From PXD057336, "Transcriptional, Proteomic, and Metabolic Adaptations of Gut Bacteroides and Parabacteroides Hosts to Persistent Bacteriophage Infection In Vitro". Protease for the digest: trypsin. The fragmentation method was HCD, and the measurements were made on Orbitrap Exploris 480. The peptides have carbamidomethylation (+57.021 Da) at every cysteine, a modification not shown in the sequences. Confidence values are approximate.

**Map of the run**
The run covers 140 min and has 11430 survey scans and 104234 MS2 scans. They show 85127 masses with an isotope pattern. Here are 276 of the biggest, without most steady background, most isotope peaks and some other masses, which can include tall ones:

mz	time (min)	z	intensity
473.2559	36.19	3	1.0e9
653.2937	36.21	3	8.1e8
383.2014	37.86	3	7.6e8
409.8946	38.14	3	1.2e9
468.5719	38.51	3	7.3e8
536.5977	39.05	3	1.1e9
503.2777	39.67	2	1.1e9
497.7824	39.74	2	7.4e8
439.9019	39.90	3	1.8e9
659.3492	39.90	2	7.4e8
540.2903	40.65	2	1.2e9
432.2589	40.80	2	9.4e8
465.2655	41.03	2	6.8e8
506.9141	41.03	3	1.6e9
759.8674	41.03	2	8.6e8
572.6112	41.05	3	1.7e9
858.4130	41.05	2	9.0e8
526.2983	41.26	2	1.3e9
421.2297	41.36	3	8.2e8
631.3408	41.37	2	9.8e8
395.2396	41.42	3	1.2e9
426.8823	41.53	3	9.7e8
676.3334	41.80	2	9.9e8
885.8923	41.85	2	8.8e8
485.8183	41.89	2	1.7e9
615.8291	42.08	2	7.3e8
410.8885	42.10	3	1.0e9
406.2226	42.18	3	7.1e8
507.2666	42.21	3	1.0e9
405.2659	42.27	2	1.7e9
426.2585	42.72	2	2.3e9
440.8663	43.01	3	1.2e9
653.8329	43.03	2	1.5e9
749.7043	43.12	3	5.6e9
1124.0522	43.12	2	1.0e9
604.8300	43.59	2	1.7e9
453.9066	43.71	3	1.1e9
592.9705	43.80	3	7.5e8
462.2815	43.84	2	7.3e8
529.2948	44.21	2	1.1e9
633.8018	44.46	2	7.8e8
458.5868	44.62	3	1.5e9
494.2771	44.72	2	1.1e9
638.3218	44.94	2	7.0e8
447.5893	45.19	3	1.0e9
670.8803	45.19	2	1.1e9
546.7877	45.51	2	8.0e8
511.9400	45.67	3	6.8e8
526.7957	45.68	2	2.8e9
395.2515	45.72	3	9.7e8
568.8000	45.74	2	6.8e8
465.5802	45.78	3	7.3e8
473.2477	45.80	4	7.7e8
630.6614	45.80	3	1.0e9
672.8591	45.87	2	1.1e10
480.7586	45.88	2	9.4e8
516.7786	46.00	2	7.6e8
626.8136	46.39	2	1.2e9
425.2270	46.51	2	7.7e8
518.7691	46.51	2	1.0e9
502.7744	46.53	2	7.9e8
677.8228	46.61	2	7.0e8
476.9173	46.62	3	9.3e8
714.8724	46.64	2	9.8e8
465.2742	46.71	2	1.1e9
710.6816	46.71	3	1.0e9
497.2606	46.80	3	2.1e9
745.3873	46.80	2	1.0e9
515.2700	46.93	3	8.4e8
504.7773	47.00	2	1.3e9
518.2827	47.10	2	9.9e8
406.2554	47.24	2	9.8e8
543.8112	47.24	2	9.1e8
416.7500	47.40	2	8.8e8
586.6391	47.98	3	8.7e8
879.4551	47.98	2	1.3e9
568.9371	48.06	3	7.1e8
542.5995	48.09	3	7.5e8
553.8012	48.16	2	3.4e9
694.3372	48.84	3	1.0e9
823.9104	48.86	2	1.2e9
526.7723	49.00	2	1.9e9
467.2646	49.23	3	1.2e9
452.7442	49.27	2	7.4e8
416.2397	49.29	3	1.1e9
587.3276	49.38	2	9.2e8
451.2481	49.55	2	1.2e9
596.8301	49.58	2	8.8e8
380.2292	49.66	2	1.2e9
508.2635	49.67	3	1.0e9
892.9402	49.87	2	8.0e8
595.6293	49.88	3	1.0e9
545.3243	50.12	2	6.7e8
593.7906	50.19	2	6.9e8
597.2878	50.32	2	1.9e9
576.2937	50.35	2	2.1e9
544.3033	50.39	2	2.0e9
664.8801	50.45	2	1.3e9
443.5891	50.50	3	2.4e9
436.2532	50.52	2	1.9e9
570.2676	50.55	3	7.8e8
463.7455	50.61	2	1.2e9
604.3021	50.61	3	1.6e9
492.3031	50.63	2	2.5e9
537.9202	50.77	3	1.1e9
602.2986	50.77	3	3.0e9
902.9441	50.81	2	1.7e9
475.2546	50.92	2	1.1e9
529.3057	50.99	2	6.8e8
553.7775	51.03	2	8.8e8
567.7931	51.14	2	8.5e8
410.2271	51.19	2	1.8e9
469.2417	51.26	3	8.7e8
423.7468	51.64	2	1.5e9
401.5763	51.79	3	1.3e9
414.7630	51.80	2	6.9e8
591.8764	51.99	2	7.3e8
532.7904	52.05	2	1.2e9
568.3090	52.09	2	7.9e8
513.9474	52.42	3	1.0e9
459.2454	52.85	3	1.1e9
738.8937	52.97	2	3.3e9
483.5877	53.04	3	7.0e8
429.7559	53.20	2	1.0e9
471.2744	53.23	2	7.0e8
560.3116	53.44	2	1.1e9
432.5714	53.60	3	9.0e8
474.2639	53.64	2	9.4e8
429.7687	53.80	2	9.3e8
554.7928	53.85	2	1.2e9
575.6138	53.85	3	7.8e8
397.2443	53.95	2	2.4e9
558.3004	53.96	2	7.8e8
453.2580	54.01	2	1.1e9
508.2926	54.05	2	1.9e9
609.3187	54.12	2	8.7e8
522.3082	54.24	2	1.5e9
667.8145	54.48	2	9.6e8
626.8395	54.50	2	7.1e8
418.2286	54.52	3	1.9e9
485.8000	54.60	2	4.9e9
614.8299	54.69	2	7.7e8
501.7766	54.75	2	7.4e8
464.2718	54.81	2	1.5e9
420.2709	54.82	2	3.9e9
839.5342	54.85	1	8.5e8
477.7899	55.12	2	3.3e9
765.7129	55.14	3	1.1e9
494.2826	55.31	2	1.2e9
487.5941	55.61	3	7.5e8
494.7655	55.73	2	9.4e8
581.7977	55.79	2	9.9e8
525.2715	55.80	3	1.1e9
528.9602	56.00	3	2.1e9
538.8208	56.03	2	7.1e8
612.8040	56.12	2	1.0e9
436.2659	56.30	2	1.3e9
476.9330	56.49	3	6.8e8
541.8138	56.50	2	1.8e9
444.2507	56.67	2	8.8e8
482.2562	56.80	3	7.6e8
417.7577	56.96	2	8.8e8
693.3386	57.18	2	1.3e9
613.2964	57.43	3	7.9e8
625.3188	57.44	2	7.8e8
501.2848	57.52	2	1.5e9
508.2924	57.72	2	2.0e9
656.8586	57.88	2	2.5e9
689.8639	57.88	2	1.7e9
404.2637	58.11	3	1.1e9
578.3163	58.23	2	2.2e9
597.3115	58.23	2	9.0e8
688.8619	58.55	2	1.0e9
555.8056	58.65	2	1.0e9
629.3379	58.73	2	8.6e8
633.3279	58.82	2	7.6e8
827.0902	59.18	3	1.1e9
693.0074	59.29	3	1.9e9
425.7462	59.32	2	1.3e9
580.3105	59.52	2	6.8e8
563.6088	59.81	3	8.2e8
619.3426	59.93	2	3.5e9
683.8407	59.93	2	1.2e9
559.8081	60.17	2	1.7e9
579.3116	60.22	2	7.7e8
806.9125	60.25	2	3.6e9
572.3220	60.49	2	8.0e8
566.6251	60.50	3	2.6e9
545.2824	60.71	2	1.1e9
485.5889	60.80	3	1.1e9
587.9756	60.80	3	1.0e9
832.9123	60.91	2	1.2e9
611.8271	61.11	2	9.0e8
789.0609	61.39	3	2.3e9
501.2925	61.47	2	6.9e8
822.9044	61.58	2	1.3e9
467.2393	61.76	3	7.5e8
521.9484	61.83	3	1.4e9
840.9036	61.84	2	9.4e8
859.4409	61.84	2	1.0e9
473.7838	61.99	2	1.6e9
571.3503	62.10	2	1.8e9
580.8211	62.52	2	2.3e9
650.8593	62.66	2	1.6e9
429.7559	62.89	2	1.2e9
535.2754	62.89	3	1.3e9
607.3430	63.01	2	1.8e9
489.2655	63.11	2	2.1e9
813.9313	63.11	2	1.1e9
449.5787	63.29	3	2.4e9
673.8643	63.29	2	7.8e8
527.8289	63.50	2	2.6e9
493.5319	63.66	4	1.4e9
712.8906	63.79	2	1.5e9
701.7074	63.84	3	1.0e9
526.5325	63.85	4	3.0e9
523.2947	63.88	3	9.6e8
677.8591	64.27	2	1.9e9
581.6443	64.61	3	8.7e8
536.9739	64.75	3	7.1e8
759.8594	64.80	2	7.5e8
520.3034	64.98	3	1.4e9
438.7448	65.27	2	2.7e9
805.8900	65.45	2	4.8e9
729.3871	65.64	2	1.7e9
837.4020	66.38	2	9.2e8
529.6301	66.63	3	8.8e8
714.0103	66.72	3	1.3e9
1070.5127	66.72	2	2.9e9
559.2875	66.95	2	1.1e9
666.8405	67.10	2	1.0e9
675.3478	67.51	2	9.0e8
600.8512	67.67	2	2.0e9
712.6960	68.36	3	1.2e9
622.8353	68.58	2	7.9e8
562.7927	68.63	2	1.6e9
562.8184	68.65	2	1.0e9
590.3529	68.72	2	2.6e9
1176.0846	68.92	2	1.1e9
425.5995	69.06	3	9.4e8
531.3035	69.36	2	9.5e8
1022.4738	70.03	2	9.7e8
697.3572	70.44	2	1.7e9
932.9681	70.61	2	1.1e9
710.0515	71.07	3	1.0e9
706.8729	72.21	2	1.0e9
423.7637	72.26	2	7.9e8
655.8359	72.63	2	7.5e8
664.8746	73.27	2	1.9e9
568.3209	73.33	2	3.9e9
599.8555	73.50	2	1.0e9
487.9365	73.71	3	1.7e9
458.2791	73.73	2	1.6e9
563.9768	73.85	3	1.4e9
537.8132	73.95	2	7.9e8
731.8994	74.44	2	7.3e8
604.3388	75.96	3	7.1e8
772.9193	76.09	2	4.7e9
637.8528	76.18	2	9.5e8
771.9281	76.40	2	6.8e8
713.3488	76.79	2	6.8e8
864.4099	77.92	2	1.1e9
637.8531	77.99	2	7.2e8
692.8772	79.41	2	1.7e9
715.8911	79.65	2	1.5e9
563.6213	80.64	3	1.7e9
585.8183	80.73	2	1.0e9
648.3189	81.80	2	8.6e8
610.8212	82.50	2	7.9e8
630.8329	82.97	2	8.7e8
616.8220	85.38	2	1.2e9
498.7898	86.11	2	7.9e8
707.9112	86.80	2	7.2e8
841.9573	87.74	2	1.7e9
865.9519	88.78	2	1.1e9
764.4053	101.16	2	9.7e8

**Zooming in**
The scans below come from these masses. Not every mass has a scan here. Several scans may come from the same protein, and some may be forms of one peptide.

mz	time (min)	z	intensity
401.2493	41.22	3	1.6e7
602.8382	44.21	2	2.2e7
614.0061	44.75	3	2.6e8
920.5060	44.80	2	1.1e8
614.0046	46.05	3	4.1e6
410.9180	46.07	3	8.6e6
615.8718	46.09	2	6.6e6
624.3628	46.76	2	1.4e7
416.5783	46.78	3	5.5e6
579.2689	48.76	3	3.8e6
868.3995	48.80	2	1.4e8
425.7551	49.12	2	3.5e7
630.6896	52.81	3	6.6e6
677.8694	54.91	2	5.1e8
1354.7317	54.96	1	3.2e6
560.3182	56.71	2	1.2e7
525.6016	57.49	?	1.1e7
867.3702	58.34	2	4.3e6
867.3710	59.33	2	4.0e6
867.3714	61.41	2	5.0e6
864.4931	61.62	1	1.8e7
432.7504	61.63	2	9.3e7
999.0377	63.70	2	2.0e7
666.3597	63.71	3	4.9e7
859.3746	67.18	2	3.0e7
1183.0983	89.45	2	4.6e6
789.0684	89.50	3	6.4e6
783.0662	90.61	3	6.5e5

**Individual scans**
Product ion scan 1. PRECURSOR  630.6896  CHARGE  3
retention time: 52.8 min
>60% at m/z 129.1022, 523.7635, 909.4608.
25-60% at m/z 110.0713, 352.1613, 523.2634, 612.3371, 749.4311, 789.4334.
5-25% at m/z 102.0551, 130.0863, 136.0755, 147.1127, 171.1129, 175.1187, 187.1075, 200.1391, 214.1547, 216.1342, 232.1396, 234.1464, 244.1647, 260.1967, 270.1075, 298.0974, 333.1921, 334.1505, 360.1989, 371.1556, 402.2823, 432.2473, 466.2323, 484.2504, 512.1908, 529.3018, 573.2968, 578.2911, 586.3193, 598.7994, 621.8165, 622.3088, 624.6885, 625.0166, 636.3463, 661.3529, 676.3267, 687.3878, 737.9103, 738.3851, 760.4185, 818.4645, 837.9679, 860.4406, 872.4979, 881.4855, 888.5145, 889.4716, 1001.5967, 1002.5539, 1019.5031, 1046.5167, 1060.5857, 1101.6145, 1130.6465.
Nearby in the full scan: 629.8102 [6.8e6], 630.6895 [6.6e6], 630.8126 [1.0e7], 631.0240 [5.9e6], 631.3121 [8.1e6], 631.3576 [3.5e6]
Proposed peptide: KSSLTGSVEIVKADQLSK (near certain)
Protein: TonB-dependent receptor (DWX27_11340, A0AAQ0LMB8, Bacteroides intestinalis)
What each peak is:
147.11 y1
234.15 y2
888.51 y8
1001.60 y9
1130.65 y10
687.39 y13++
737.91 y14++
837.97 y16++
881.49 y17++
216.13 b2
661.35 b7
760.42 b8
889.47 b9
1002.55 b10
1101.61 b11
129.10 y1-H2O
130.09 y1-NH3
573.30 y5-NH3
624.69 precursor-H2O+++
625.02 precursor-NH3+++
102.06 immonium E
Probably co-isolated: DVHCLLYQGR, 2+, precursor 630.81. Ions: y1 175.12, y2 232.14, b3 352.16, y3 360.20, b4 512.19, y4 523.26, y5 636.35, y6 749.43, y7 909.46, y8 1046.52

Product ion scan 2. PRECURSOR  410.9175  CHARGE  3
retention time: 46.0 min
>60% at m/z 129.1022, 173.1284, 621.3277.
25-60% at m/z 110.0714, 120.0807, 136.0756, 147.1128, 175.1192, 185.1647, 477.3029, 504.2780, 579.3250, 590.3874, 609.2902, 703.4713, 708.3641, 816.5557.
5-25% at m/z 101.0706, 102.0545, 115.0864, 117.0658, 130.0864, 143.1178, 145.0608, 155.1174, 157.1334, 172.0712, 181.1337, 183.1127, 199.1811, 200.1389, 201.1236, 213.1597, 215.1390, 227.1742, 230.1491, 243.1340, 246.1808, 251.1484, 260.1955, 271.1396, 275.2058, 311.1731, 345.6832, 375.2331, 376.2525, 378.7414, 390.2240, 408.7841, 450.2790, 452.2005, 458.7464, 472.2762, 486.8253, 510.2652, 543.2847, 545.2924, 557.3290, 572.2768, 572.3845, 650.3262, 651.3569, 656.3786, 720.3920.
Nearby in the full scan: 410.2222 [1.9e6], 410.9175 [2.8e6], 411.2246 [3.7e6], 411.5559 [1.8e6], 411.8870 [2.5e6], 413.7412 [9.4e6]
Proposed peptide: GSNGVILITTKK (very likely)
Protein: TonB-dependent receptor (DWX27_11340, A0AAQ0LMB8, Bacteroides intestinalis)
What each peak is:
147.11 y1
275.21 y2
376.25 y3
477.30 y4
590.39 y5
703.47 y6
816.56 y7
408.78 y7++
486.83 y9++
145.06 b2
129.10 y1-H2O
130.09 y1-NH3
230.15 y4-H2O++
510.27 b6-H2O
117.07 a2
271.14 NGV internal

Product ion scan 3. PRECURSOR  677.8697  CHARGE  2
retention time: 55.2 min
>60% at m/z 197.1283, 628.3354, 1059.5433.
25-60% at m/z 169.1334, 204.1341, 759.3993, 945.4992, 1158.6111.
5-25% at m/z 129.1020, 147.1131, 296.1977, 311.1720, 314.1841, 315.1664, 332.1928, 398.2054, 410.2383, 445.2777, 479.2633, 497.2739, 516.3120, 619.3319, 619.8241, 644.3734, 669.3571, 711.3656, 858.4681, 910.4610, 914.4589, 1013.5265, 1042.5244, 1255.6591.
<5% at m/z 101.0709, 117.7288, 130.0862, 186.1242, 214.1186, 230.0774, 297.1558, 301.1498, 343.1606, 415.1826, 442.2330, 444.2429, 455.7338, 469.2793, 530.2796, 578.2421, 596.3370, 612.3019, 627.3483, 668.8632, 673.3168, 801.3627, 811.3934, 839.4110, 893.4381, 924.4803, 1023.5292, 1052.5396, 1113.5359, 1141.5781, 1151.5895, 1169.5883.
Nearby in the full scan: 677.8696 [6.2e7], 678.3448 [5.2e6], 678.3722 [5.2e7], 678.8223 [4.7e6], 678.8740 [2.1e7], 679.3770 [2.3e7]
Proposed peptide: VPVNSVDQALQGK (near certain)
Protein: TonB-dependent receptor (DWX27_11340, A0AAQ0LMB8, Bacteroides intestinalis)
What each peak is:
147.11 y1
204.13 y2
332.19 y3
445.28 y4
516.31 y5
644.37 y6
759.40 y7
858.47 y8
945.50 y9
1059.54 y10
530.28 y10++
1158.61 y11
1255.66 y12
628.34 y12++
197.13 b2
296.20 b3
410.24 b4
497.27 b5
596.34 b6
711.37 b7
910.46 b9
1151.59 b11
129.10 y1-H2O
130.09 y1-NH3
186.12 y2-H2O
314.18 y3-H2O
315.17 y3-NH3
627.35 y6-NH3
1042.52 y10-NH3
1141.58 y11-NH3
619.33 y12-H2O++
619.82 y12-NH3++
479.26 b5-H2O
893.44 b9-NH3
169.13 a2
469.28 a5
668.86 precursor-H2O++
669.36 precursor-NH3++
214.12 VN internal
301.15 VNS internal
311.17 PVN internal
398.21 PVNS internal
612.30 PVNSVD internal
101.07 immonium Q
Probably co-isolated: GDGLVLQDNPAEK, 2+, precursor 678.34. Ions: b3 230.08, b4 343.16, b5 442.23, y4 444.24, y6 673.32, y8 914.46, y9 1013.53

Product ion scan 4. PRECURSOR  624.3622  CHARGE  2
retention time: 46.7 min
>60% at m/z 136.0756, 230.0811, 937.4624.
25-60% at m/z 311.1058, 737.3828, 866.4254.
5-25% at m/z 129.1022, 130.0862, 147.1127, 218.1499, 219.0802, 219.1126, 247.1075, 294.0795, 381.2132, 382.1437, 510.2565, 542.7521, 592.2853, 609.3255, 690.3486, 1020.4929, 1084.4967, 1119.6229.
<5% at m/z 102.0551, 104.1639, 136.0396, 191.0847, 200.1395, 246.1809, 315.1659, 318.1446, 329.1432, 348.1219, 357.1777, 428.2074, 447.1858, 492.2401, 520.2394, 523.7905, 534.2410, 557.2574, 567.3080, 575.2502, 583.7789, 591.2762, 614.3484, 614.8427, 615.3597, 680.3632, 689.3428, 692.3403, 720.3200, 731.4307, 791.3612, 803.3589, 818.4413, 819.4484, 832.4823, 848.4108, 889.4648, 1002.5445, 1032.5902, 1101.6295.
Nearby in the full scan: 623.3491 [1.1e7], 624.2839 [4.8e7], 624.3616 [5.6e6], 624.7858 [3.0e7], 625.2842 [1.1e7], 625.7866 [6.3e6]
Against scan 1, this peptide measures about 642.34 Da lighter. Recurring here: that scan's b9, b10 and y1. Moved by the same mass: that scan's y8 to 246.18 (y2 here).
Proposed peptide: KSSLTGSVEIVK (very likely)
Protein: TonB-dependent receptor (DWX27_11340, A0AAQ0LMB8, Bacteroides intestinalis)
What each peak is:
147.11 y1
246.18 y2
731.43 y7
832.48 y8
1032.59 y10
1119.62 y11
889.46 b9
1002.54 b10
129.10 y1-H2O
130.09 y1-NH3
615.36 precursor-H2O++
102.06 immonium E
Probably co-isolated: YM[+15.9949]AEGAVEYAK, 2+, precursor 624.28. Ions: y2 218.15, b2 311.11, y3 381.21, b3 382.14, y4 510.26, y5 609.33, y6 680.36, y7 737.38, y8 866.43, y9 937.46, y10 1084.50

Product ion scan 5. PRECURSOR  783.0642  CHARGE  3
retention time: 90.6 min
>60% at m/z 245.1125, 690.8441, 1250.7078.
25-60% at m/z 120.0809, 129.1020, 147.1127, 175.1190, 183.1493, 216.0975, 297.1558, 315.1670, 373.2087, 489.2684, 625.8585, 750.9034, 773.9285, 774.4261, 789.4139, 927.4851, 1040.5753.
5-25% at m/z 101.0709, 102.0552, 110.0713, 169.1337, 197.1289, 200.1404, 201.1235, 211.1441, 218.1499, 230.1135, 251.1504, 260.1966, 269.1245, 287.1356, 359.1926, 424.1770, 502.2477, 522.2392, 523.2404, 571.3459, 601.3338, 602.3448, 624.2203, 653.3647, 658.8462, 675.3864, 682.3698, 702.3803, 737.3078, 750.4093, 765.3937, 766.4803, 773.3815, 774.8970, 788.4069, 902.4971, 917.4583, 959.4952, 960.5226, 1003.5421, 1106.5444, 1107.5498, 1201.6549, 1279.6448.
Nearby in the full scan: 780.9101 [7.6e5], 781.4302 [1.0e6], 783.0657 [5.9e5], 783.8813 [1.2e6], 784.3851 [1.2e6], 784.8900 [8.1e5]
Proposed peptide: GTQLGTITGVD[-18.0106]GDFTLSNVPSSAK (long shot); or GTQLGTITGVDGD[-18.0106]FTLSNVPSSAK (long shot); or GTQLGTIT[-18.0106]GVDGDFTLSNVPSSAK (long shot); or GTQLGT[-18.0106]ITGVDGDFTLSNVPSSAK (long shot)
Protein: TonB-dependent receptor (DWX27_11340, A0AAQ0LMB8, Bacteroides intestinalis), if the peptide is right
What each peak is for the first candidate:
147.11 y1
218.15 y2
489.27 y5
702.38 y7
789.41 y8
902.50 y9
1003.54 y10
287.14 b3
129.10 y1-H2O
200.14 y2-H2O
201.12 y2-NH3
269.12 b3-H2O
653.36 b7-H2O
101.07 immonium Q
120.08 immonium F

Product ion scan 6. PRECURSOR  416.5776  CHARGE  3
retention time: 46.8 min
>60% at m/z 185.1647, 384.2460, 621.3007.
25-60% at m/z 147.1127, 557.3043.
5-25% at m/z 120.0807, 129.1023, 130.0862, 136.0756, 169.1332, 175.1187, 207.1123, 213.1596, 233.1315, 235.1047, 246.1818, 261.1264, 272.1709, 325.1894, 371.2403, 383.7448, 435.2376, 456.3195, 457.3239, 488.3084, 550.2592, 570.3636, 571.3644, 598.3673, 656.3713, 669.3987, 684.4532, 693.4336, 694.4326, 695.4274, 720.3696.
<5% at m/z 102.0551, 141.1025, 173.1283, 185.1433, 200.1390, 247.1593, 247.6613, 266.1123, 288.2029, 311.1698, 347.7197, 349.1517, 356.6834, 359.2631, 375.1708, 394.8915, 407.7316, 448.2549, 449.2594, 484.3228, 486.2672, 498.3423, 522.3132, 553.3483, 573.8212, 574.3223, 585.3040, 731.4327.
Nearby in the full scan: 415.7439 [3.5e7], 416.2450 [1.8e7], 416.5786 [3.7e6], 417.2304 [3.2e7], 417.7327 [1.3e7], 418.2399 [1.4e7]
Same neutral mass as scan 4, in a different charge state and at about the same time. Recurring here: that scan's y1, y2 and y7.
Proposed peptide: KSSLTGSVEIVK (very likely)
Protein: TonB-dependent receptor (DWX27_11340, A0AAQ0LMB8, Bacteroides intestinalis)
What each peak is:
147.11 y1
246.18 y2
359.26 y3
488.31 y4
731.43 y7
574.32 b6
129.10 y1-H2O
130.09 y1-NH3
407.73 y8-H2O++
102.06 immonium E
Probably co-isolated: M[+15.9949]INPIVK, 2+, precursor 415.74. Ions: b2 261.13, b3 375.17, y4 456.32, y5 570.36, b5 585.30

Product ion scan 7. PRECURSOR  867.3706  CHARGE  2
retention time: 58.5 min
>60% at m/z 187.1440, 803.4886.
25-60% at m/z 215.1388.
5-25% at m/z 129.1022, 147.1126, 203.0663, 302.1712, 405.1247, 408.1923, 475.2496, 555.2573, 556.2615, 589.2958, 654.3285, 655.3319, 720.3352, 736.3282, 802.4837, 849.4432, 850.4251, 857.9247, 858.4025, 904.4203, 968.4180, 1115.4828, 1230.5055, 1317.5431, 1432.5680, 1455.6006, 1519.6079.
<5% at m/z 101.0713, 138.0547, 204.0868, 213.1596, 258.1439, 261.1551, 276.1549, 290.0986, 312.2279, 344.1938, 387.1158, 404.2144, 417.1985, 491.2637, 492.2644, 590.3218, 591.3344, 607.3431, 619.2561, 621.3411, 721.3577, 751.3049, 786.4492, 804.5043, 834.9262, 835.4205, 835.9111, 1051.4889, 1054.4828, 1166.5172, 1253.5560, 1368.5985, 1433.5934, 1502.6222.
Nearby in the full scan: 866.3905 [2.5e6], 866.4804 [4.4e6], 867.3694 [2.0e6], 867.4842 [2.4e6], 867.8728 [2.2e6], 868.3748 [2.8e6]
Proposed peptide: TLSDSDFTM[+15.9949]MNAQEK (toss-up); or TLSDSDFTMM[+15.9949]NAQEK (toss-up)
Protein: TonB-dependent receptor (DWX27_11340, A0AAQ0LMB8, Bacteroides intestinalis)
What each peak is for the first candidate:
147.11 y1
276.15 y2
404.21 y3
475.25 y4
589.30 y5
720.34 y6
968.42 y8
1115.48 y9
1230.51 y10
1317.54 y11
1432.57 y12
1519.61 y13
215.14 b2
302.17 b3
417.20 b4
619.26 b6
129.10 y1-H2O
258.14 y2-H2O
904.42 y8-CH4SO
1051.49 y9-CH4SO
1166.52 y10-CH4SO
1455.60 y13-CH4SO
751.30 y13-H2O++
187.14 a2
203.07 SD internal
290.10 SDS internal
405.12 SDSD internal
101.07 immonium Q

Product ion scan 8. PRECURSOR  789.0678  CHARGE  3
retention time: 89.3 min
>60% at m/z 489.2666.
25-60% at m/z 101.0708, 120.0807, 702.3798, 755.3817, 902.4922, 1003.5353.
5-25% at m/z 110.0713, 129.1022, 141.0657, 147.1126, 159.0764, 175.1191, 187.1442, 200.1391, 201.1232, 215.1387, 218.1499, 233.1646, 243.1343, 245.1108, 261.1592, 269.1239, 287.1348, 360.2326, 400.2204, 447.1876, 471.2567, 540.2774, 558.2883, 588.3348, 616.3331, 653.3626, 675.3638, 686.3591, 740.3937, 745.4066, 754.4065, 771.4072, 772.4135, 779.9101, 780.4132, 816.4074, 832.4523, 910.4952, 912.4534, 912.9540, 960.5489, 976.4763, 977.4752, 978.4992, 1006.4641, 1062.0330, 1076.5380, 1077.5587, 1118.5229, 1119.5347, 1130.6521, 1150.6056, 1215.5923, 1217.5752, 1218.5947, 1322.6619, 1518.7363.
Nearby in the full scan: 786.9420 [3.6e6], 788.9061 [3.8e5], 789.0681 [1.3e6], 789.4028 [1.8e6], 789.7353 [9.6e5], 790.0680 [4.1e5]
Proposed peptide: GTQLGTITGVDGDFTLSNVPSSAK (near certain)
Protein: TonB-dependent receptor (DWX27_11340, A0AAQ0LMB8, Bacteroides intestinalis)
What each peak is:
147.11 y1
218.15 y2
489.27 y5
588.33 y6
702.38 y7
902.49 y9
1003.54 y10
1150.61 y11
1322.66 y13
159.08 b2
287.13 b3
400.22 b4
558.29 b6
772.41 b8
1215.59 b13
129.10 y1-H2O
200.14 y2-H2O
201.12 y2-NH3
471.26 y5-H2O
771.41 y8-H2O
1518.74 y15-H2O
141.07 b2-H2O
269.12 b3-H2O
540.28 b6-H2O
653.36 b7-H2O
754.41 b8-H2O
910.50 b10-H2O
187.14 TI-CO internal
215.14 TI internal
101.07 immonium Q
120.08 immonium F

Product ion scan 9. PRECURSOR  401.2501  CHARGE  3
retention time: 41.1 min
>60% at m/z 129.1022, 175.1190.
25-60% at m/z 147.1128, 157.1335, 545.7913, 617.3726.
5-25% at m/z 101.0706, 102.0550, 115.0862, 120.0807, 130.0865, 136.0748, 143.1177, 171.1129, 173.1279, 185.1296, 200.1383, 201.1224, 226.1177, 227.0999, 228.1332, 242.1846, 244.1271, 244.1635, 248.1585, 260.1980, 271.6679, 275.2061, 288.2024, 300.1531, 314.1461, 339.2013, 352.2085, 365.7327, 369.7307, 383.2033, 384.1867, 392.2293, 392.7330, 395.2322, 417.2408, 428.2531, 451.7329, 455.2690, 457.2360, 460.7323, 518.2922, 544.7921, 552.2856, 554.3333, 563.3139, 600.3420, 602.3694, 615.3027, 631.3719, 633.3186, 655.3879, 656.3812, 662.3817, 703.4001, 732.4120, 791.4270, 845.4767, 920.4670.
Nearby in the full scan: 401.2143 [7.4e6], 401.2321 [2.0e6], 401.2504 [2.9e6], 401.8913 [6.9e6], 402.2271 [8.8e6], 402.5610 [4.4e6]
Proposed peptide: no reliable match

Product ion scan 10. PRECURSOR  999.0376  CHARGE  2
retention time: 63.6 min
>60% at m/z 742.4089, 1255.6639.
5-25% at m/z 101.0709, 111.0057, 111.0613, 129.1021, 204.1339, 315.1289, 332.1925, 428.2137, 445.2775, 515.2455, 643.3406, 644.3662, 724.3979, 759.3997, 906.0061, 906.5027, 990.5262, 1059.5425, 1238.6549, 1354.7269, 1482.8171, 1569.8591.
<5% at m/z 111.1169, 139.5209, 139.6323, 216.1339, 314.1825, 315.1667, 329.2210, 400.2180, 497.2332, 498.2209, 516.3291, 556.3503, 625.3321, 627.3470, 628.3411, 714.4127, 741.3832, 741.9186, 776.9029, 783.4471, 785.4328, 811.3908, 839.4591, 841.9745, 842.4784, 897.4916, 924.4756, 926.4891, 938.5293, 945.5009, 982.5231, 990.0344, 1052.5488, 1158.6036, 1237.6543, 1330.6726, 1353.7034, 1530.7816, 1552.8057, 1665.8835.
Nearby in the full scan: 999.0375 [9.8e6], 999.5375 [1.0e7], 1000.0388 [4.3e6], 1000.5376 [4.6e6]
Against scan 3, this peptide measures about 642.34 Da heavier. Recurring here: that scan's y4, y6, y7, y9, y10, y11, y12 and y12++. Shifted by that mass: scan 3's b2 to 839.46 (b8 here), b3 to 938.53 (b9 here), b7 to 1353.70 (b13 here), b9 to 1552.81 (b15 here).
Proposed peptide: ADQLSKVPVNSVDQALQGK (near certain)
Protein: TonB-dependent receptor (DWX27_11340, A0AAQ0LMB8, Bacteroides intestinalis)
What each peak is:
204.13 y2
332.19 y3
445.28 y4
644.37 y6
759.40 y7
945.50 y9
1059.54 y10
1158.60 y11
1255.66 y12
628.34 y12++
1354.73 y13
1482.82 y14
741.92 y14++
1569.86 y15
785.43 y15++
841.97 y16++
906.01 y17++
315.13 b3
428.21 b4
515.25 b5
643.34 b6
742.41 b7
839.46 b8
938.53 b9
1353.70 b13
741.38 b14++
1552.81 b15
776.90 b15++
1665.88 b16
129.10 y1-H2O
314.18 y3-H2O
315.17 y3-NH3
627.35 y6-NH3
1237.65 y12-H2O
897.49 y17-NH3++
497.23 b5-H2O
498.22 b5-NH3
625.33 b6-H2O
724.40 b7-H2O
400.22 a4
714.41 a7
990.03 precursor-H2O++
990.53 precursor-NH3++
216.13 SK internal
329.22 LSK internal
101.07 immonium Q
842.48 y16++ M+1
906.50 y17++ M+1

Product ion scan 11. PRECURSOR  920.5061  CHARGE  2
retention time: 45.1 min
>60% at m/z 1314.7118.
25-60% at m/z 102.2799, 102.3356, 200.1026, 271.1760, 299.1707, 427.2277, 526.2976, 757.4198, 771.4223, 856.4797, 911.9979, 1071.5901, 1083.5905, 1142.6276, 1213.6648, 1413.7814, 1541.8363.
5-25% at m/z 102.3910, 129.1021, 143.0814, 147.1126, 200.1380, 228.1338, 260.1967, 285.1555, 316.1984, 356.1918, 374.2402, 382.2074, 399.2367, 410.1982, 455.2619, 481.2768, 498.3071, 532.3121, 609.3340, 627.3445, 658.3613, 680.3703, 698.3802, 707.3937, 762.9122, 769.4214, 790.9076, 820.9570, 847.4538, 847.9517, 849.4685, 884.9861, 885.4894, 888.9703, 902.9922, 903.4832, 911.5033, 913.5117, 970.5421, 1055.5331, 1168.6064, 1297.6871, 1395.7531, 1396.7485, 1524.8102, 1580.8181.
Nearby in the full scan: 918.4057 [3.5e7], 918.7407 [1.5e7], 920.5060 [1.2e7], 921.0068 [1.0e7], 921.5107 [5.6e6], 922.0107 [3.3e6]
Proposed peptide: AAGVQVTAATGRPGASANIK (near certain)
Protein: TonB-dependent receptor (DWX27_11340, A0AAQ0LMB8, Bacteroides intestinalis)
What each peak is:
147.11 y1
260.20 y2
374.24 y3
532.31 y5
757.42 y8
970.54 y10
1071.59 y11
1142.63 y12
1213.66 y13
1314.71 y14
1413.78 y15
707.39 y15++
1541.84 y16
771.42 y16++
820.96 y17++
849.47 y18++
884.99 y19++
143.08 b2
200.10 b3
299.17 b4
427.23 b5
526.30 b6
627.34 b7
698.38 b8
769.42 b9
1083.59 b12
1580.82 b18
790.91 b18++
847.45 b19++
129.10 y1-H2O
1297.69 y14-NH3
1396.75 y15-NH3
1524.81 y16-NH3
762.91 y16-NH3++
609.33 b7-H2O
680.37 b8-H2O
271.18 a4
399.24 a5
498.31 a6
911.50 precursor-H2O++
912.00 precursor-NH3++
200.14 VQ-CO internal
228.13 VQ internal
285.16 GVQ internal
356.19 AGVQ internal
847.95 b19++ M+1
885.49 y19++ M+1

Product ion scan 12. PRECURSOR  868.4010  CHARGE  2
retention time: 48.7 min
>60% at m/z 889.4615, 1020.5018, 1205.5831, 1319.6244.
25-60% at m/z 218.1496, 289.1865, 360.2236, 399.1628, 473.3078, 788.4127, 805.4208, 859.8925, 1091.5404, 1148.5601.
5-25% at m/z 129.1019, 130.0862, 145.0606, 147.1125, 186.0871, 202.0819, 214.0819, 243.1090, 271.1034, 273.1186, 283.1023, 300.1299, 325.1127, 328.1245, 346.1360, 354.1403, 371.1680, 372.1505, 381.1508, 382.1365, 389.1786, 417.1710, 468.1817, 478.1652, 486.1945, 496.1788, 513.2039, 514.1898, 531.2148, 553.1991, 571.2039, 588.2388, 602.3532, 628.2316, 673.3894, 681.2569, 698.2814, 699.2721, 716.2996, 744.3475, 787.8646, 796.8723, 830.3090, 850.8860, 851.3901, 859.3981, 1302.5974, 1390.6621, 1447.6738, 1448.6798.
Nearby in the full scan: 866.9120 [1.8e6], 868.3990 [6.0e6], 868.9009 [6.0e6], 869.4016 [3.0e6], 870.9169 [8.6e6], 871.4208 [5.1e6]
Proposed peptide: GSSGGANGGAMTDAEIAAAK (near certain)
Protein: TonB-dependent receptor (DWX27_11340, A0AAQ0LMB8, Bacteroides intestinalis)
What each peak is:
147.11 y1
218.15 y2
289.19 y3
360.22 y4
473.31 y5
602.35 y6
673.39 y7
788.41 y8
889.46 y9
1020.50 y10
1091.54 y11
1148.56 y12
1205.58 y13
1319.62 y14
1390.66 y15
1447.67 y16
145.06 b2
346.14 b5
417.17 b6
531.21 b7
588.24 b8
716.30 b10
129.10 y1-H2O
130.09 y1-NH3
1302.60 y14-NH3
744.35 y17-NH3++
787.86 y18-NH3++
214.08 b3-H2O
271.10 b4-H2O
328.12 b5-H2O
399.16 b6-H2O
513.20 b7-H2O
514.19 b7-NH3
571.20 b8-NH3
628.23 b9-NH3
698.28 b10-H2O
699.27 b10-NH3
830.31 b11-NH3
389.18 a6
859.40 precursor-H2O++
859.89 precursor-NH3++
186.09 AN internal
202.08 SGG internal
243.11 GAN internal
273.12 SGGA internal
300.13 GGAN internal
1448.68 y16 M+1

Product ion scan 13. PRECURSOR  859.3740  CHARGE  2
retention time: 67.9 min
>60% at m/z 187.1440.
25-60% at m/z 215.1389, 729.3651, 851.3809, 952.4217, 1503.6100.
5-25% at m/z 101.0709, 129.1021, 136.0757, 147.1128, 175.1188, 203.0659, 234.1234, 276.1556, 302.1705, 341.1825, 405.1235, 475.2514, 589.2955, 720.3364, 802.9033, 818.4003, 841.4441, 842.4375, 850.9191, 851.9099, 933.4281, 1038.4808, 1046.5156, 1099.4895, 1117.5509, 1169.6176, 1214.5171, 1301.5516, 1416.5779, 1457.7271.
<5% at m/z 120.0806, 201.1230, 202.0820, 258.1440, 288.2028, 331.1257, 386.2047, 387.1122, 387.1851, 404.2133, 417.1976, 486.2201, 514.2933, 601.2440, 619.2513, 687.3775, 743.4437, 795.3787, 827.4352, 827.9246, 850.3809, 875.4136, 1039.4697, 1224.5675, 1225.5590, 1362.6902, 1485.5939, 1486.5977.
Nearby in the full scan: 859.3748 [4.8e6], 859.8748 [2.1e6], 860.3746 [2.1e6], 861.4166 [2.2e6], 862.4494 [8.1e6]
Proposed peptide: TLSDSDFTMMNAQEK (near certain)
Protein: TonB-dependent receptor (DWX27_11340, A0AAQ0LMB8, Bacteroides intestinalis)
What each peak is:
147.11 y1
276.16 y2
404.21 y3
475.25 y4
589.30 y5
720.34 y6
851.38 y7
952.42 y8
1099.49 y9
1214.52 y10
1301.55 y11
1416.58 y12
1503.61 y13
215.14 b2
302.17 b3
417.20 b4
619.25 b6
129.10 y1-H2O
258.14 y2-H2O
386.20 y3-H2O
387.19 y3-NH3
1485.59 y13-H2O
486.22 b5-H2O
601.24 b6-H2O
187.14 a2
201.12 LS internal
203.07 SD internal
405.12 SDSD internal
101.07 immonium Q
120.08 immonium F
1486.60 y13-H2O M+1

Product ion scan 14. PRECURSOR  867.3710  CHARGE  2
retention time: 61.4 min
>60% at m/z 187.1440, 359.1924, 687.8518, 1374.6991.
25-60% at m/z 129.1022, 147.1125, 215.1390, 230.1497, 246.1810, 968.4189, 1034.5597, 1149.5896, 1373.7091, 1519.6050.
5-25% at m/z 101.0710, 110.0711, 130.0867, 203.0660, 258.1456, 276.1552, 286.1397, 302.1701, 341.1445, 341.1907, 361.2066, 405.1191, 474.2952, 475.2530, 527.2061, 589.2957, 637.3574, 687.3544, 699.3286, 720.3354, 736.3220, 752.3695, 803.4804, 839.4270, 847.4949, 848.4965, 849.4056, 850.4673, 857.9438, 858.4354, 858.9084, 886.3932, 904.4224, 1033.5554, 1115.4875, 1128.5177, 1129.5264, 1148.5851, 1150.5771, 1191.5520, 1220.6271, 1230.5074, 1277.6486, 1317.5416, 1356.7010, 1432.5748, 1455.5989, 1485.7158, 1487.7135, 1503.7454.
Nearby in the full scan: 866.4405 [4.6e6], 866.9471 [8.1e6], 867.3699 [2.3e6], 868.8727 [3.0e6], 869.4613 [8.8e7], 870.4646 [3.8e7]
Compared with scan 13, the neutral mass is about 15.99 Da heavier. Shared peaks include scan 13's b2, b3, y1, y2, y4, y5 and y6. Moved by the same mass: scan 13's y8 to 968.42, y9 to 1115.49, y10 to 1230.51, y11 to 1317.54, y12 to 1432.57.
Proposed peptide: TLSDSDFTM[+15.9949]MNAQEK (very likely); or TLSDSDFTMM[+15.9949]NAQEK (long shot)
Protein: TonB-dependent receptor (DWX27_11340, A0AAQ0LMB8, Bacteroides intestinalis)
What each peak is for the first candidate:
147.11 y1
276.16 y2
475.25 y4
589.30 y5
720.34 y6
968.42 y8
1115.49 y9
1230.51 y10
1317.54 y11
1432.57 y12
1519.61 y13
215.14 b2
302.17 b3
129.10 y1-H2O
130.09 y1-NH3
258.15 y2-H2O
904.42 y8-CH4SO
1455.60 y13-CH4SO
187.14 a2
101.07 immonium Q

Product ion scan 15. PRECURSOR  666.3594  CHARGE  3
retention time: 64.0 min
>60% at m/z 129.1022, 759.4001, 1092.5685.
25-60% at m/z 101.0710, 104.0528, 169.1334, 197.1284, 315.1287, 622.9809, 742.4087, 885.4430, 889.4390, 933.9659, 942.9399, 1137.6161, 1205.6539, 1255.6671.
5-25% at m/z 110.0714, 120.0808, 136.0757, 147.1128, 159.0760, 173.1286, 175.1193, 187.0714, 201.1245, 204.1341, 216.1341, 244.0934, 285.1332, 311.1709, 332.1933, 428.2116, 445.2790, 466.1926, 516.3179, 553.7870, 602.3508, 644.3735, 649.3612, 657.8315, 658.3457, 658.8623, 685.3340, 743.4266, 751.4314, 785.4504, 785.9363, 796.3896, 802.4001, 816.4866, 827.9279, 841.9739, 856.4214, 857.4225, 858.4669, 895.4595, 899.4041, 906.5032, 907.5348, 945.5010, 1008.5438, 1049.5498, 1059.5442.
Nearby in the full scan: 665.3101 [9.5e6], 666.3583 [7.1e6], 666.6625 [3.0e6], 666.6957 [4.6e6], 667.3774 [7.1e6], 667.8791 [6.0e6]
The same neutral mass as scan 10, at another charge and at about the same time. The peaks in common include scan 10's y3, y4, y6, y7, y9, y10, y12 and y16++.
Proposed peptide: ADQLSKVPVNSVDQALQGK (near certain)
Protein: TonB-dependent receptor (DWX27_11340, A0AAQ0LMB8, Bacteroides intestinalis)
What each peak is:
147.11 y1
204.13 y2
332.19 y3
445.28 y4
516.32 y5
644.37 y6
759.40 y7
858.47 y8
945.50 y9
1059.54 y10
1255.67 y12
841.97 y16++
187.07 b2
315.13 b3
428.21 b4
742.41 b7
129.10 y1-H2O
159.08 a2
311.17 PVN internal
101.07 immonium Q

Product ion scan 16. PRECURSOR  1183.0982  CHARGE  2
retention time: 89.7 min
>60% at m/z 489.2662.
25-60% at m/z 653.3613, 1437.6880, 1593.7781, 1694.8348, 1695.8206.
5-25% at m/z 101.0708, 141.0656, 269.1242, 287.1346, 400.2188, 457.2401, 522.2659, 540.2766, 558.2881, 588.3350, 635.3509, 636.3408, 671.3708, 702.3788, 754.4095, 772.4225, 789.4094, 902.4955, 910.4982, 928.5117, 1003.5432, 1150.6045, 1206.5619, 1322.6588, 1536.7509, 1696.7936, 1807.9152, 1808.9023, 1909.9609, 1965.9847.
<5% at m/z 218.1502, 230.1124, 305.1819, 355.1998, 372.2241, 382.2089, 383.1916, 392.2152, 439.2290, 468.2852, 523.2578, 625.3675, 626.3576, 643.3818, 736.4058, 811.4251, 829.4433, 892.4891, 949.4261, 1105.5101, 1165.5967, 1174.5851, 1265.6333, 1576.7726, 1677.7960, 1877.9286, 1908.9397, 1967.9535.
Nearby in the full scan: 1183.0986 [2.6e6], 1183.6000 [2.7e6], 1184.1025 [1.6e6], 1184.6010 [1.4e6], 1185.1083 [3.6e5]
The same neutral mass as scan 8, in a different charge state and at about the same time. Recurring here: scan 8's y2, y5, y6, y7, y9, y10, y11 and y13.
Proposed peptide: GTQLGTITGVDGDFTLSNVPSSAK (near certain)
Protein: TonB-dependent receptor (DWX27_11340, A0AAQ0LMB8, Bacteroides intestinalis)
What each peak is:
218.15 y2
305.18 y3
392.22 y4
489.27 y5
588.34 y6
702.38 y7
789.41 y8
902.50 y9
1003.54 y10
1150.60 y11
1265.63 y12
1322.66 y13
1437.69 y14
1536.75 y15
1593.78 y16
1694.83 y17
1807.92 y18
1908.94 y19
1965.98 y20
287.13 b3
400.22 b4
457.24 b5
558.29 b6
671.37 b7
772.42 b8
829.44 b9
928.51 b10
1576.77 b16
1677.80 y17-NH3
141.07 b2-H2O
269.12 b3-H2O
382.21 b4-H2O
383.19 b4-NH3
439.23 b5-H2O
540.28 b6-H2O
653.36 b7-H2O
754.41 b8-H2O
811.43 b9-H2O
910.50 b10-H2O
372.22 a4
643.38 a7
1174.59 precursor-NH3++
230.11 TQ internal
101.07 immonium Q

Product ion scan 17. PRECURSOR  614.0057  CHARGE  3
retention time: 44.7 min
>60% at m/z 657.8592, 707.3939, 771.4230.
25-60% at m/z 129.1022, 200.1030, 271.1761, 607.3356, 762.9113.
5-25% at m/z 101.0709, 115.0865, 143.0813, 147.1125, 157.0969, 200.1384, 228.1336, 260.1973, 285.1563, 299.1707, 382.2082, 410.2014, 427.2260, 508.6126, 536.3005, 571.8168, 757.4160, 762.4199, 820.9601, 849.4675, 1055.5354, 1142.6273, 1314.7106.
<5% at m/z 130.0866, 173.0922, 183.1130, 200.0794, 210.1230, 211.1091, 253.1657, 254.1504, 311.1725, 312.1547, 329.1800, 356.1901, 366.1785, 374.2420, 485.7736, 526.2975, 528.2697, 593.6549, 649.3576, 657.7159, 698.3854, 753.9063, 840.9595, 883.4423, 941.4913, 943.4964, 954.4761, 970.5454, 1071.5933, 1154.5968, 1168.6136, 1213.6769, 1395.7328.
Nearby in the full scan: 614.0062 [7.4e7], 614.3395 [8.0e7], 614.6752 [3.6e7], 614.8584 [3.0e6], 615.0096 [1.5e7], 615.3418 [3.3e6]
Same neutral mass as scan 11, at another charge and at about the same time. The peaks in common include scan 11's y10, y11, y12, y14, y15++, y16++, y17++ and y18++.
Proposed peptide: AAGVQVTAATGRPGASANIK (near certain)
Protein: TonB-dependent receptor (DWX27_11340, A0AAQ0LMB8, Bacteroides intestinalis)
What each peak is:
147.11 y1
260.20 y2
374.24 y3
757.42 y8
970.55 y10
485.77 y10++
1071.59 y11
536.30 y11++
1142.63 y12
571.82 y12++
607.34 y13++
1314.71 y14
657.86 y14++
707.39 y15++
771.42 y16++
820.96 y17++
849.47 y18++
143.08 b2
200.10 b3
299.17 b4
427.23 b5
526.30 b6
698.39 b8
1395.73 b16
129.10 y1-H2O
130.09 y1-NH3
762.42 y16-H2O++
762.91 y16-NH3++
840.96 y18-NH3++
410.20 b5-NH3
115.09 a2
271.18 a4
157.10 GV internal
173.09 TA internal
200.14 VQ-CO internal
228.13 VQ internal
285.16 GVQ internal
311.17 QVT-H2O internal
329.18 QVT internal
356.19 AGVQ internal
101.07 immonium Q

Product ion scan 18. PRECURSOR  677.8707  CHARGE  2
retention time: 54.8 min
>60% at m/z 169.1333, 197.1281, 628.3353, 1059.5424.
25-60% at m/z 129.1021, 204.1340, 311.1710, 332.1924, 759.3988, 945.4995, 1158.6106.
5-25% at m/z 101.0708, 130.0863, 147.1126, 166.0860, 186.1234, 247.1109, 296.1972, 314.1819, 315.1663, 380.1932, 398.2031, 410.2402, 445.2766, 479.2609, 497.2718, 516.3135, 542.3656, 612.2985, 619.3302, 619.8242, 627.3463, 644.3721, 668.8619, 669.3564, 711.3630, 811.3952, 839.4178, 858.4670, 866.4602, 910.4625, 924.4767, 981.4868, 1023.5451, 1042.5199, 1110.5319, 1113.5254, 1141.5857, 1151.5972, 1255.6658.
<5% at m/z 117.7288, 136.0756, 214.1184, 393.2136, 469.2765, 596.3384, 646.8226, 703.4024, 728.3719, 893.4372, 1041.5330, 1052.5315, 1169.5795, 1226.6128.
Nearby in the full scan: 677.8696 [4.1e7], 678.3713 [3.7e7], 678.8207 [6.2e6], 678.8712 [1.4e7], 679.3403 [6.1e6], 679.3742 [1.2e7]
The same precursor as scan 3 and at about the same time. Recurring here: scan 3's y6, y7, y8, y9, y10, y11, y12 and y12++.
Proposed peptide: VPVNSVDQALQGK (near certain)
Protein: TonB-dependent receptor (DWX27_11340, A0AAQ0LMB8, Bacteroides intestinalis)
What each peak is:
147.11 y1
204.13 y2
332.19 y3
445.28 y4
516.31 y5
644.37 y6
759.40 y7
858.47 y8
945.50 y9
1059.54 y10
1158.61 y11
1255.67 y12
628.34 y12++
197.13 b2
296.20 b3
410.24 b4
497.27 b5
596.34 b6
711.36 b7
839.42 b8
910.46 b9
1023.55 b10
1151.60 b11
129.10 y1-H2O
130.09 y1-NH3
186.12 y2-H2O
314.18 y3-H2O
315.17 y3-NH3
627.35 y6-NH3
1041.53 y10-H2O
1042.52 y10-NH3
1141.59 y11-NH3
619.33 y12-H2O++
619.82 y12-NH3++
393.21 b4-NH3
479.26 b5-H2O
893.44 b9-NH3
169.13 a2
469.28 a5
668.86 precursor-H2O++
669.36 precursor-NH3++
214.12 VN internal
311.17 PVN internal
398.20 PVNS internal
612.30 PVNSVD internal
101.07 immonium Q
Probably co-isolated: VM[+15.9949]EDYGAVTEVK, 2+, precursor 678.82. Ions: b2 247.11, y7 703.40, y8 866.46, y9 981.49, y10 1110.53

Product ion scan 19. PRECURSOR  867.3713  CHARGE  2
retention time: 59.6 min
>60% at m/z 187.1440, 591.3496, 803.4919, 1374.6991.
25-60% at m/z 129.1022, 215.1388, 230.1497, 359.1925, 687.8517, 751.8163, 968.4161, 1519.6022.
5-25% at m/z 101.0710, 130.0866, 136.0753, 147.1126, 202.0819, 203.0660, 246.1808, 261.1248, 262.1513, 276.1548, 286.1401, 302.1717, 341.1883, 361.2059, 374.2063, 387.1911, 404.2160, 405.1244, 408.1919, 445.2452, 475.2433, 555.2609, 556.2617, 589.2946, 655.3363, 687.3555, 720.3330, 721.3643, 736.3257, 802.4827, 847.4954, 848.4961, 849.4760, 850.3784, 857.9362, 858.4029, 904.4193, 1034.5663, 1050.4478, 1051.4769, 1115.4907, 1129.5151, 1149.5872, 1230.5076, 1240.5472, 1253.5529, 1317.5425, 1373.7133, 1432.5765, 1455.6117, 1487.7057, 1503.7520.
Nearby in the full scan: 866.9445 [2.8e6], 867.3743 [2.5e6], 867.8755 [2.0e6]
Same precursor as scan 14, but 2 min earlier. Recurring here: that scan's y5, y6, y8, y9, y10, y11, y12 and y13.
Proposed peptide: TLSDSDFTM[+15.9949]MNAQEK (likely); or TLSDSDFTMM[+15.9949]NAQEK (long shot)
Protein: TonB-dependent receptor (DWX27_11340, A0AAQ0LMB8, Bacteroides intestinalis)
What each peak is for the first candidate:
147.11 y1
276.15 y2
404.22 y3
589.29 y5
720.33 y6
968.42 y8
1115.49 y9
1230.51 y10
1317.54 y11
1432.58 y12
1519.60 y13
215.14 b2
302.17 b3
129.10 y1-H2O
130.09 y1-NH3
387.19 y3-NH3
904.42 y8-CH4SO
1253.55 y11-CH4SO
1455.61 y13-CH4SO
187.14 a2
405.12 SDSD internal
101.07 immonium Q

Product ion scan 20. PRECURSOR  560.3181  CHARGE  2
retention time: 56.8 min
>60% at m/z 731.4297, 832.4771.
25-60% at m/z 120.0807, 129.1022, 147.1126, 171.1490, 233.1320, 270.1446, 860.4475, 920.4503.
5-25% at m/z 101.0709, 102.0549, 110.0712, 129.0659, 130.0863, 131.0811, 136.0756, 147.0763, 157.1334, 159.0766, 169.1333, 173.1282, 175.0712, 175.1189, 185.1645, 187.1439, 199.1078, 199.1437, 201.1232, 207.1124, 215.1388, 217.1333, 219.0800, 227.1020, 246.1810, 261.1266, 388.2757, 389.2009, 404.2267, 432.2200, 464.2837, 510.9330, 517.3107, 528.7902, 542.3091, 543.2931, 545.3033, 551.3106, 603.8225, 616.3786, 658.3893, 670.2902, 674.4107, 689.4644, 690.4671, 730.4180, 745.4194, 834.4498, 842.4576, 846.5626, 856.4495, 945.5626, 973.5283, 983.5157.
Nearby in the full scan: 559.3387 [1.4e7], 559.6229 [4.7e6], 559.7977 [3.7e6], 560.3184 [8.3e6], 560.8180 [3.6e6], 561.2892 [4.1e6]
Against scan 4, this peptide measures about 128.09 Da lighter. The peaks in common include that scan's y1, y2, y7 and y8.
Proposed peptide: SSLTGSVEIVK (near certain)
Protein: TonB-dependent receptor (DWX27_11340, A0AAQ0LMB8, Bacteroides intestinalis)
What each peak is:
147.11 y1
246.18 y2
674.41 y6
731.43 y7
832.48 y8
945.56 y9
175.07 b2
389.20 b4
973.53 b10
129.10 y1-H2O
130.09 y1-NH3
464.28 y9-H2O++
270.14 b3-H2O
147.08 a2
551.31 precursor-H2O++
102.05 immonium E
Probably co-isolated: M[+15.9949]LDEVLAASR, 2+, precursor 560.79. Ions: y1 175.12, b2 261.13, y4 404.23, y5 517.31, y6 616.38, y7 745.42, y8 860.45

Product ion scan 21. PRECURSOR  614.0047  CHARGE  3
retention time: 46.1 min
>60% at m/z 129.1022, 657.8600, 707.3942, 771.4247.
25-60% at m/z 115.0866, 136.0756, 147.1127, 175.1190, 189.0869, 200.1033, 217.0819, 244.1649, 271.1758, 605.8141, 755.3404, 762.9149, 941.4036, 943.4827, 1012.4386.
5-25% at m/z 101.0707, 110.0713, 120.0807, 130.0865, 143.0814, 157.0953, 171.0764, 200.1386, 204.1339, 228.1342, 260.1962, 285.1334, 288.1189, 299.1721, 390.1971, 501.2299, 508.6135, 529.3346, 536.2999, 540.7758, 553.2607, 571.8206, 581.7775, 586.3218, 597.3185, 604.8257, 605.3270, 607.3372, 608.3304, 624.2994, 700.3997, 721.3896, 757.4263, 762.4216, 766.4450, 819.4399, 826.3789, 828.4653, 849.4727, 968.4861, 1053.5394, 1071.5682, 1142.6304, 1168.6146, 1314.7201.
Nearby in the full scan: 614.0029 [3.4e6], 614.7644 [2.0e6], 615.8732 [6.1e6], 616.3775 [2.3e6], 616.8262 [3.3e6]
Same precursor as scan 17. Shared peaks include that scan's y12, y12++, y13++, y14, y14++, y15++, y16++ and y18++.
Proposed peptide: AAGVQVTAATGRPGASANIK (near certain)
Protein: TonB-dependent receptor (DWX27_11340, A0AAQ0LMB8, Bacteroides intestinalis)
What each peak is:
147.11 y1
260.20 y2
757.43 y8
536.30 y11++
1142.63 y12
571.82 y12++
607.34 y13++
1314.72 y14
657.86 y14++
707.39 y15++
771.42 y16++
849.47 y18++
143.08 b2
200.10 b3
299.17 b4
129.10 y1-H2O
130.09 y1-NH3
586.32 y6-NH3
762.42 y16-H2O++
762.91 y16-NH3++
115.09 a2
271.18 a4
608.33 precursor-NH3+++
228.13 AGV internal
101.07 immonium Q

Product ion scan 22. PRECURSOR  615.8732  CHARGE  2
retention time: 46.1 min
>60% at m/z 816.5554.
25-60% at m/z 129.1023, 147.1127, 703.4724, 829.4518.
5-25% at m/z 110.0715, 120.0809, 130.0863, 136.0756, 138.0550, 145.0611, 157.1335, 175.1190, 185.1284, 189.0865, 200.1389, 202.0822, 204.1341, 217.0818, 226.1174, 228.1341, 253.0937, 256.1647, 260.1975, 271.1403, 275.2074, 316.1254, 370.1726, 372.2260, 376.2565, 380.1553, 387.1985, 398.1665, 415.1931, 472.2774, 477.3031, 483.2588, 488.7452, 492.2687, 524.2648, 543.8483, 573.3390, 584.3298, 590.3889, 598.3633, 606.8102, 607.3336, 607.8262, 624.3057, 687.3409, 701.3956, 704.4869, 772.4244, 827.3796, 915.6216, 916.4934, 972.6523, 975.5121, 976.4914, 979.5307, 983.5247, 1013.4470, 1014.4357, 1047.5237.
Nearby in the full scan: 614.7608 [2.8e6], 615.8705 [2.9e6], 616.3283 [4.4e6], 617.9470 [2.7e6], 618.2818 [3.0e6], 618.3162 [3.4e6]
Same neutral mass as scan 2, in a different charge state and at about the same time. Recurring here: that scan's b2, y1, y2, y3, y4, y5, y6 and y7.
Proposed peptide: GSNGVILITTKK (very likely)
Protein: TonB-dependent receptor (DWX27_11340, A0AAQ0LMB8, Bacteroides intestinalis)
What each peak is:
147.11 y1
275.21 y2
376.26 y3
477.30 y4
590.39 y5
703.47 y6
816.56 y7
915.62 y8
972.65 y9
543.85 y10++
145.06 b2
316.13 b4
415.19 b5
129.10 y1-H2O
130.09 y1-NH3
398.17 b5-NH3
387.20 a5
271.14 NGV internal
Probably co-isolated: LAAM[+15.9949]GAQNAQLK, 2+, precursor 616.33. Ions: b2 185.13, b3 256.16, y2 260.20, y5 573.34, y6 701.40, y8 829.45, y9 976.49, y10 1047.52

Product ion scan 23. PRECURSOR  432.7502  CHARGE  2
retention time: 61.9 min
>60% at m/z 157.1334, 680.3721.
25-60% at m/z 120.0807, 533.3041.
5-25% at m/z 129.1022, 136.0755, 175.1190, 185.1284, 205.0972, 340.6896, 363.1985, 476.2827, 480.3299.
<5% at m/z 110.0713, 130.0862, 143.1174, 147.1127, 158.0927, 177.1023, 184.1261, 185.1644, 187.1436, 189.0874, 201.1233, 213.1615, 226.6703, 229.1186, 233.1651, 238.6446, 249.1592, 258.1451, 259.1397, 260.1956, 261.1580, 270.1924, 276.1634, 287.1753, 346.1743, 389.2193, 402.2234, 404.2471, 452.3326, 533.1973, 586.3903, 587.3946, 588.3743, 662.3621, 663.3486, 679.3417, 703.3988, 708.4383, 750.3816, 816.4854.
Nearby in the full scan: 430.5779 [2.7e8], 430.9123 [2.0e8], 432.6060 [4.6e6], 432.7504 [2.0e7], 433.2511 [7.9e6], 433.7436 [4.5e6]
Proposed peptide: AIFGISTR (near certain)
Protein: TonB-dependent receptor (DWX27_11340, A0AAQ0LMB8, Bacteroides intestinalis)
What each peak is:
175.12 y1
276.16 y2
363.20 y3
476.28 y4
238.64 y4++
533.30 y5
680.37 y6
340.69 y6++
185.13 b2
389.22 b4
158.09 y1-NH3
259.14 y2-NH3
346.17 y3-NH3
662.36 y6-H2O
663.35 y6-NH3
157.13 a2
177.10 FG-CO internal
189.09 ST internal
201.12 IS internal
205.10 FG internal
233.17 IF-CO internal
258.15 GIS internal
261.16 IF internal
120.08 immonium F
Probably co-isolated: RLPILDAIKEK, 3+, precursor 432.61. Ions: y1 147.11, b2 270.19, y3 404.25, b4 480.33, y5 588.37, y6 703.40, b6 708.44, y7 816.49

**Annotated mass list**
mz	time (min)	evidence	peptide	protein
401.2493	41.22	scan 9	no label	-
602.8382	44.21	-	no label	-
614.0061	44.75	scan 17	AAGVQVTAATGRPGASANIK	TonB-dependent receptor (A0AAQ0LMB8)
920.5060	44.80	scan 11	AAGVQVTAATGRPGASANIK	TonB-dependent receptor (A0AAQ0LMB8)
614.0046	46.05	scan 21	AAGVQVTAATGRPGASANIK	TonB-dependent receptor (A0AAQ0LMB8)
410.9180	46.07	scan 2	GSNGVILITTKK	TonB-dependent receptor (A0AAQ0LMB8)
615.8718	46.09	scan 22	GSNGVILITTKK	TonB-dependent receptor (A0AAQ0LMB8)
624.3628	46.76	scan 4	KSSLTGSVEIVK	TonB-dependent receptor (A0AAQ0LMB8)
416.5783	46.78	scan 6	KSSLTGSVEIVK	TonB-dependent receptor (A0AAQ0LMB8)
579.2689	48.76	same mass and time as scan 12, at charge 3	GSSGGANGGAMTDAEIAAAK	TonB-dependent receptor (A0AAQ0LMB8)
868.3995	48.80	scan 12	GSSGGANGGAMTDAEIAAAK	TonB-dependent receptor (A0AAQ0LMB8)
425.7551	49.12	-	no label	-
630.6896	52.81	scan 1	KSSLTGSVEIVKADQLSK	TonB-dependent receptor (A0AAQ0LMB8)
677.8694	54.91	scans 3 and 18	VPVNSVDQALQGK	TonB-dependent receptor (A0AAQ0LMB8)
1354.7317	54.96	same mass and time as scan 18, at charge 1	VPVNSVDQALQGK	TonB-dependent receptor (A0AAQ0LMB8)
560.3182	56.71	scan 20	SSLTGSVEIVK	TonB-dependent receptor (A0AAQ0LMB8)
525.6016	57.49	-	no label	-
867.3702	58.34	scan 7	TLSDSDFTM[+15.9949]MNAQEK (site uncertain)	TonB-dependent receptor (A0AAQ0LMB8)
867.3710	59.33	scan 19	TLSDSDFTM[+15.9949]MNAQEK (site uncertain)	TonB-dependent receptor (A0AAQ0LMB8)
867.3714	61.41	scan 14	TLSDSDFTM[+15.9949]MNAQEK (site uncertain)	TonB-dependent receptor (A0AAQ0LMB8)
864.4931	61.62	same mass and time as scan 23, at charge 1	AIFGISTR	TonB-dependent receptor (A0AAQ0LMB8)
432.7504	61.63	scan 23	AIFGISTR	TonB-dependent receptor (A0AAQ0LMB8)
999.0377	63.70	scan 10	ADQLSKVPVNSVDQALQGK	TonB-dependent receptor (A0AAQ0LMB8)
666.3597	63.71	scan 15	ADQLSKVPVNSVDQALQGK	TonB-dependent receptor (A0AAQ0LMB8)
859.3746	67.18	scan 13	TLSDSDFTMMNAQEK	TonB-dependent receptor (A0AAQ0LMB8)
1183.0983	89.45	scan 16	GTQLGTITGVDGDFTLSNVPSSAK	TonB-dependent receptor (A0AAQ0LMB8)
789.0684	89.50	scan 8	GTQLGTITGVDGDFTLSNVPSSAK	TonB-dependent receptor (A0AAQ0LMB8)
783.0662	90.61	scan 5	GTQLGTITGVD[-18.0106]GDFTLSNVPSSAK (only a guess)	TonB-dependent receptor (A0AAQ0LMB8), if the peptide is right

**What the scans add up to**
- Scans 1, 2, 3, 4, 6, 7, 8, 10, 11, 12, 13, 14, 15, 16, 17, 18, 19, 20, 21, 22 and 23: 11 peptides of TonB-dependent receptor (DWX27_11340, A0AAQ0LMB8, Bacteroides intestinalis). These scans cover residues 48-71, 115-165, 219-230, 242-264 and 276-295 of its 995 residues. Scan 5 may belong here too.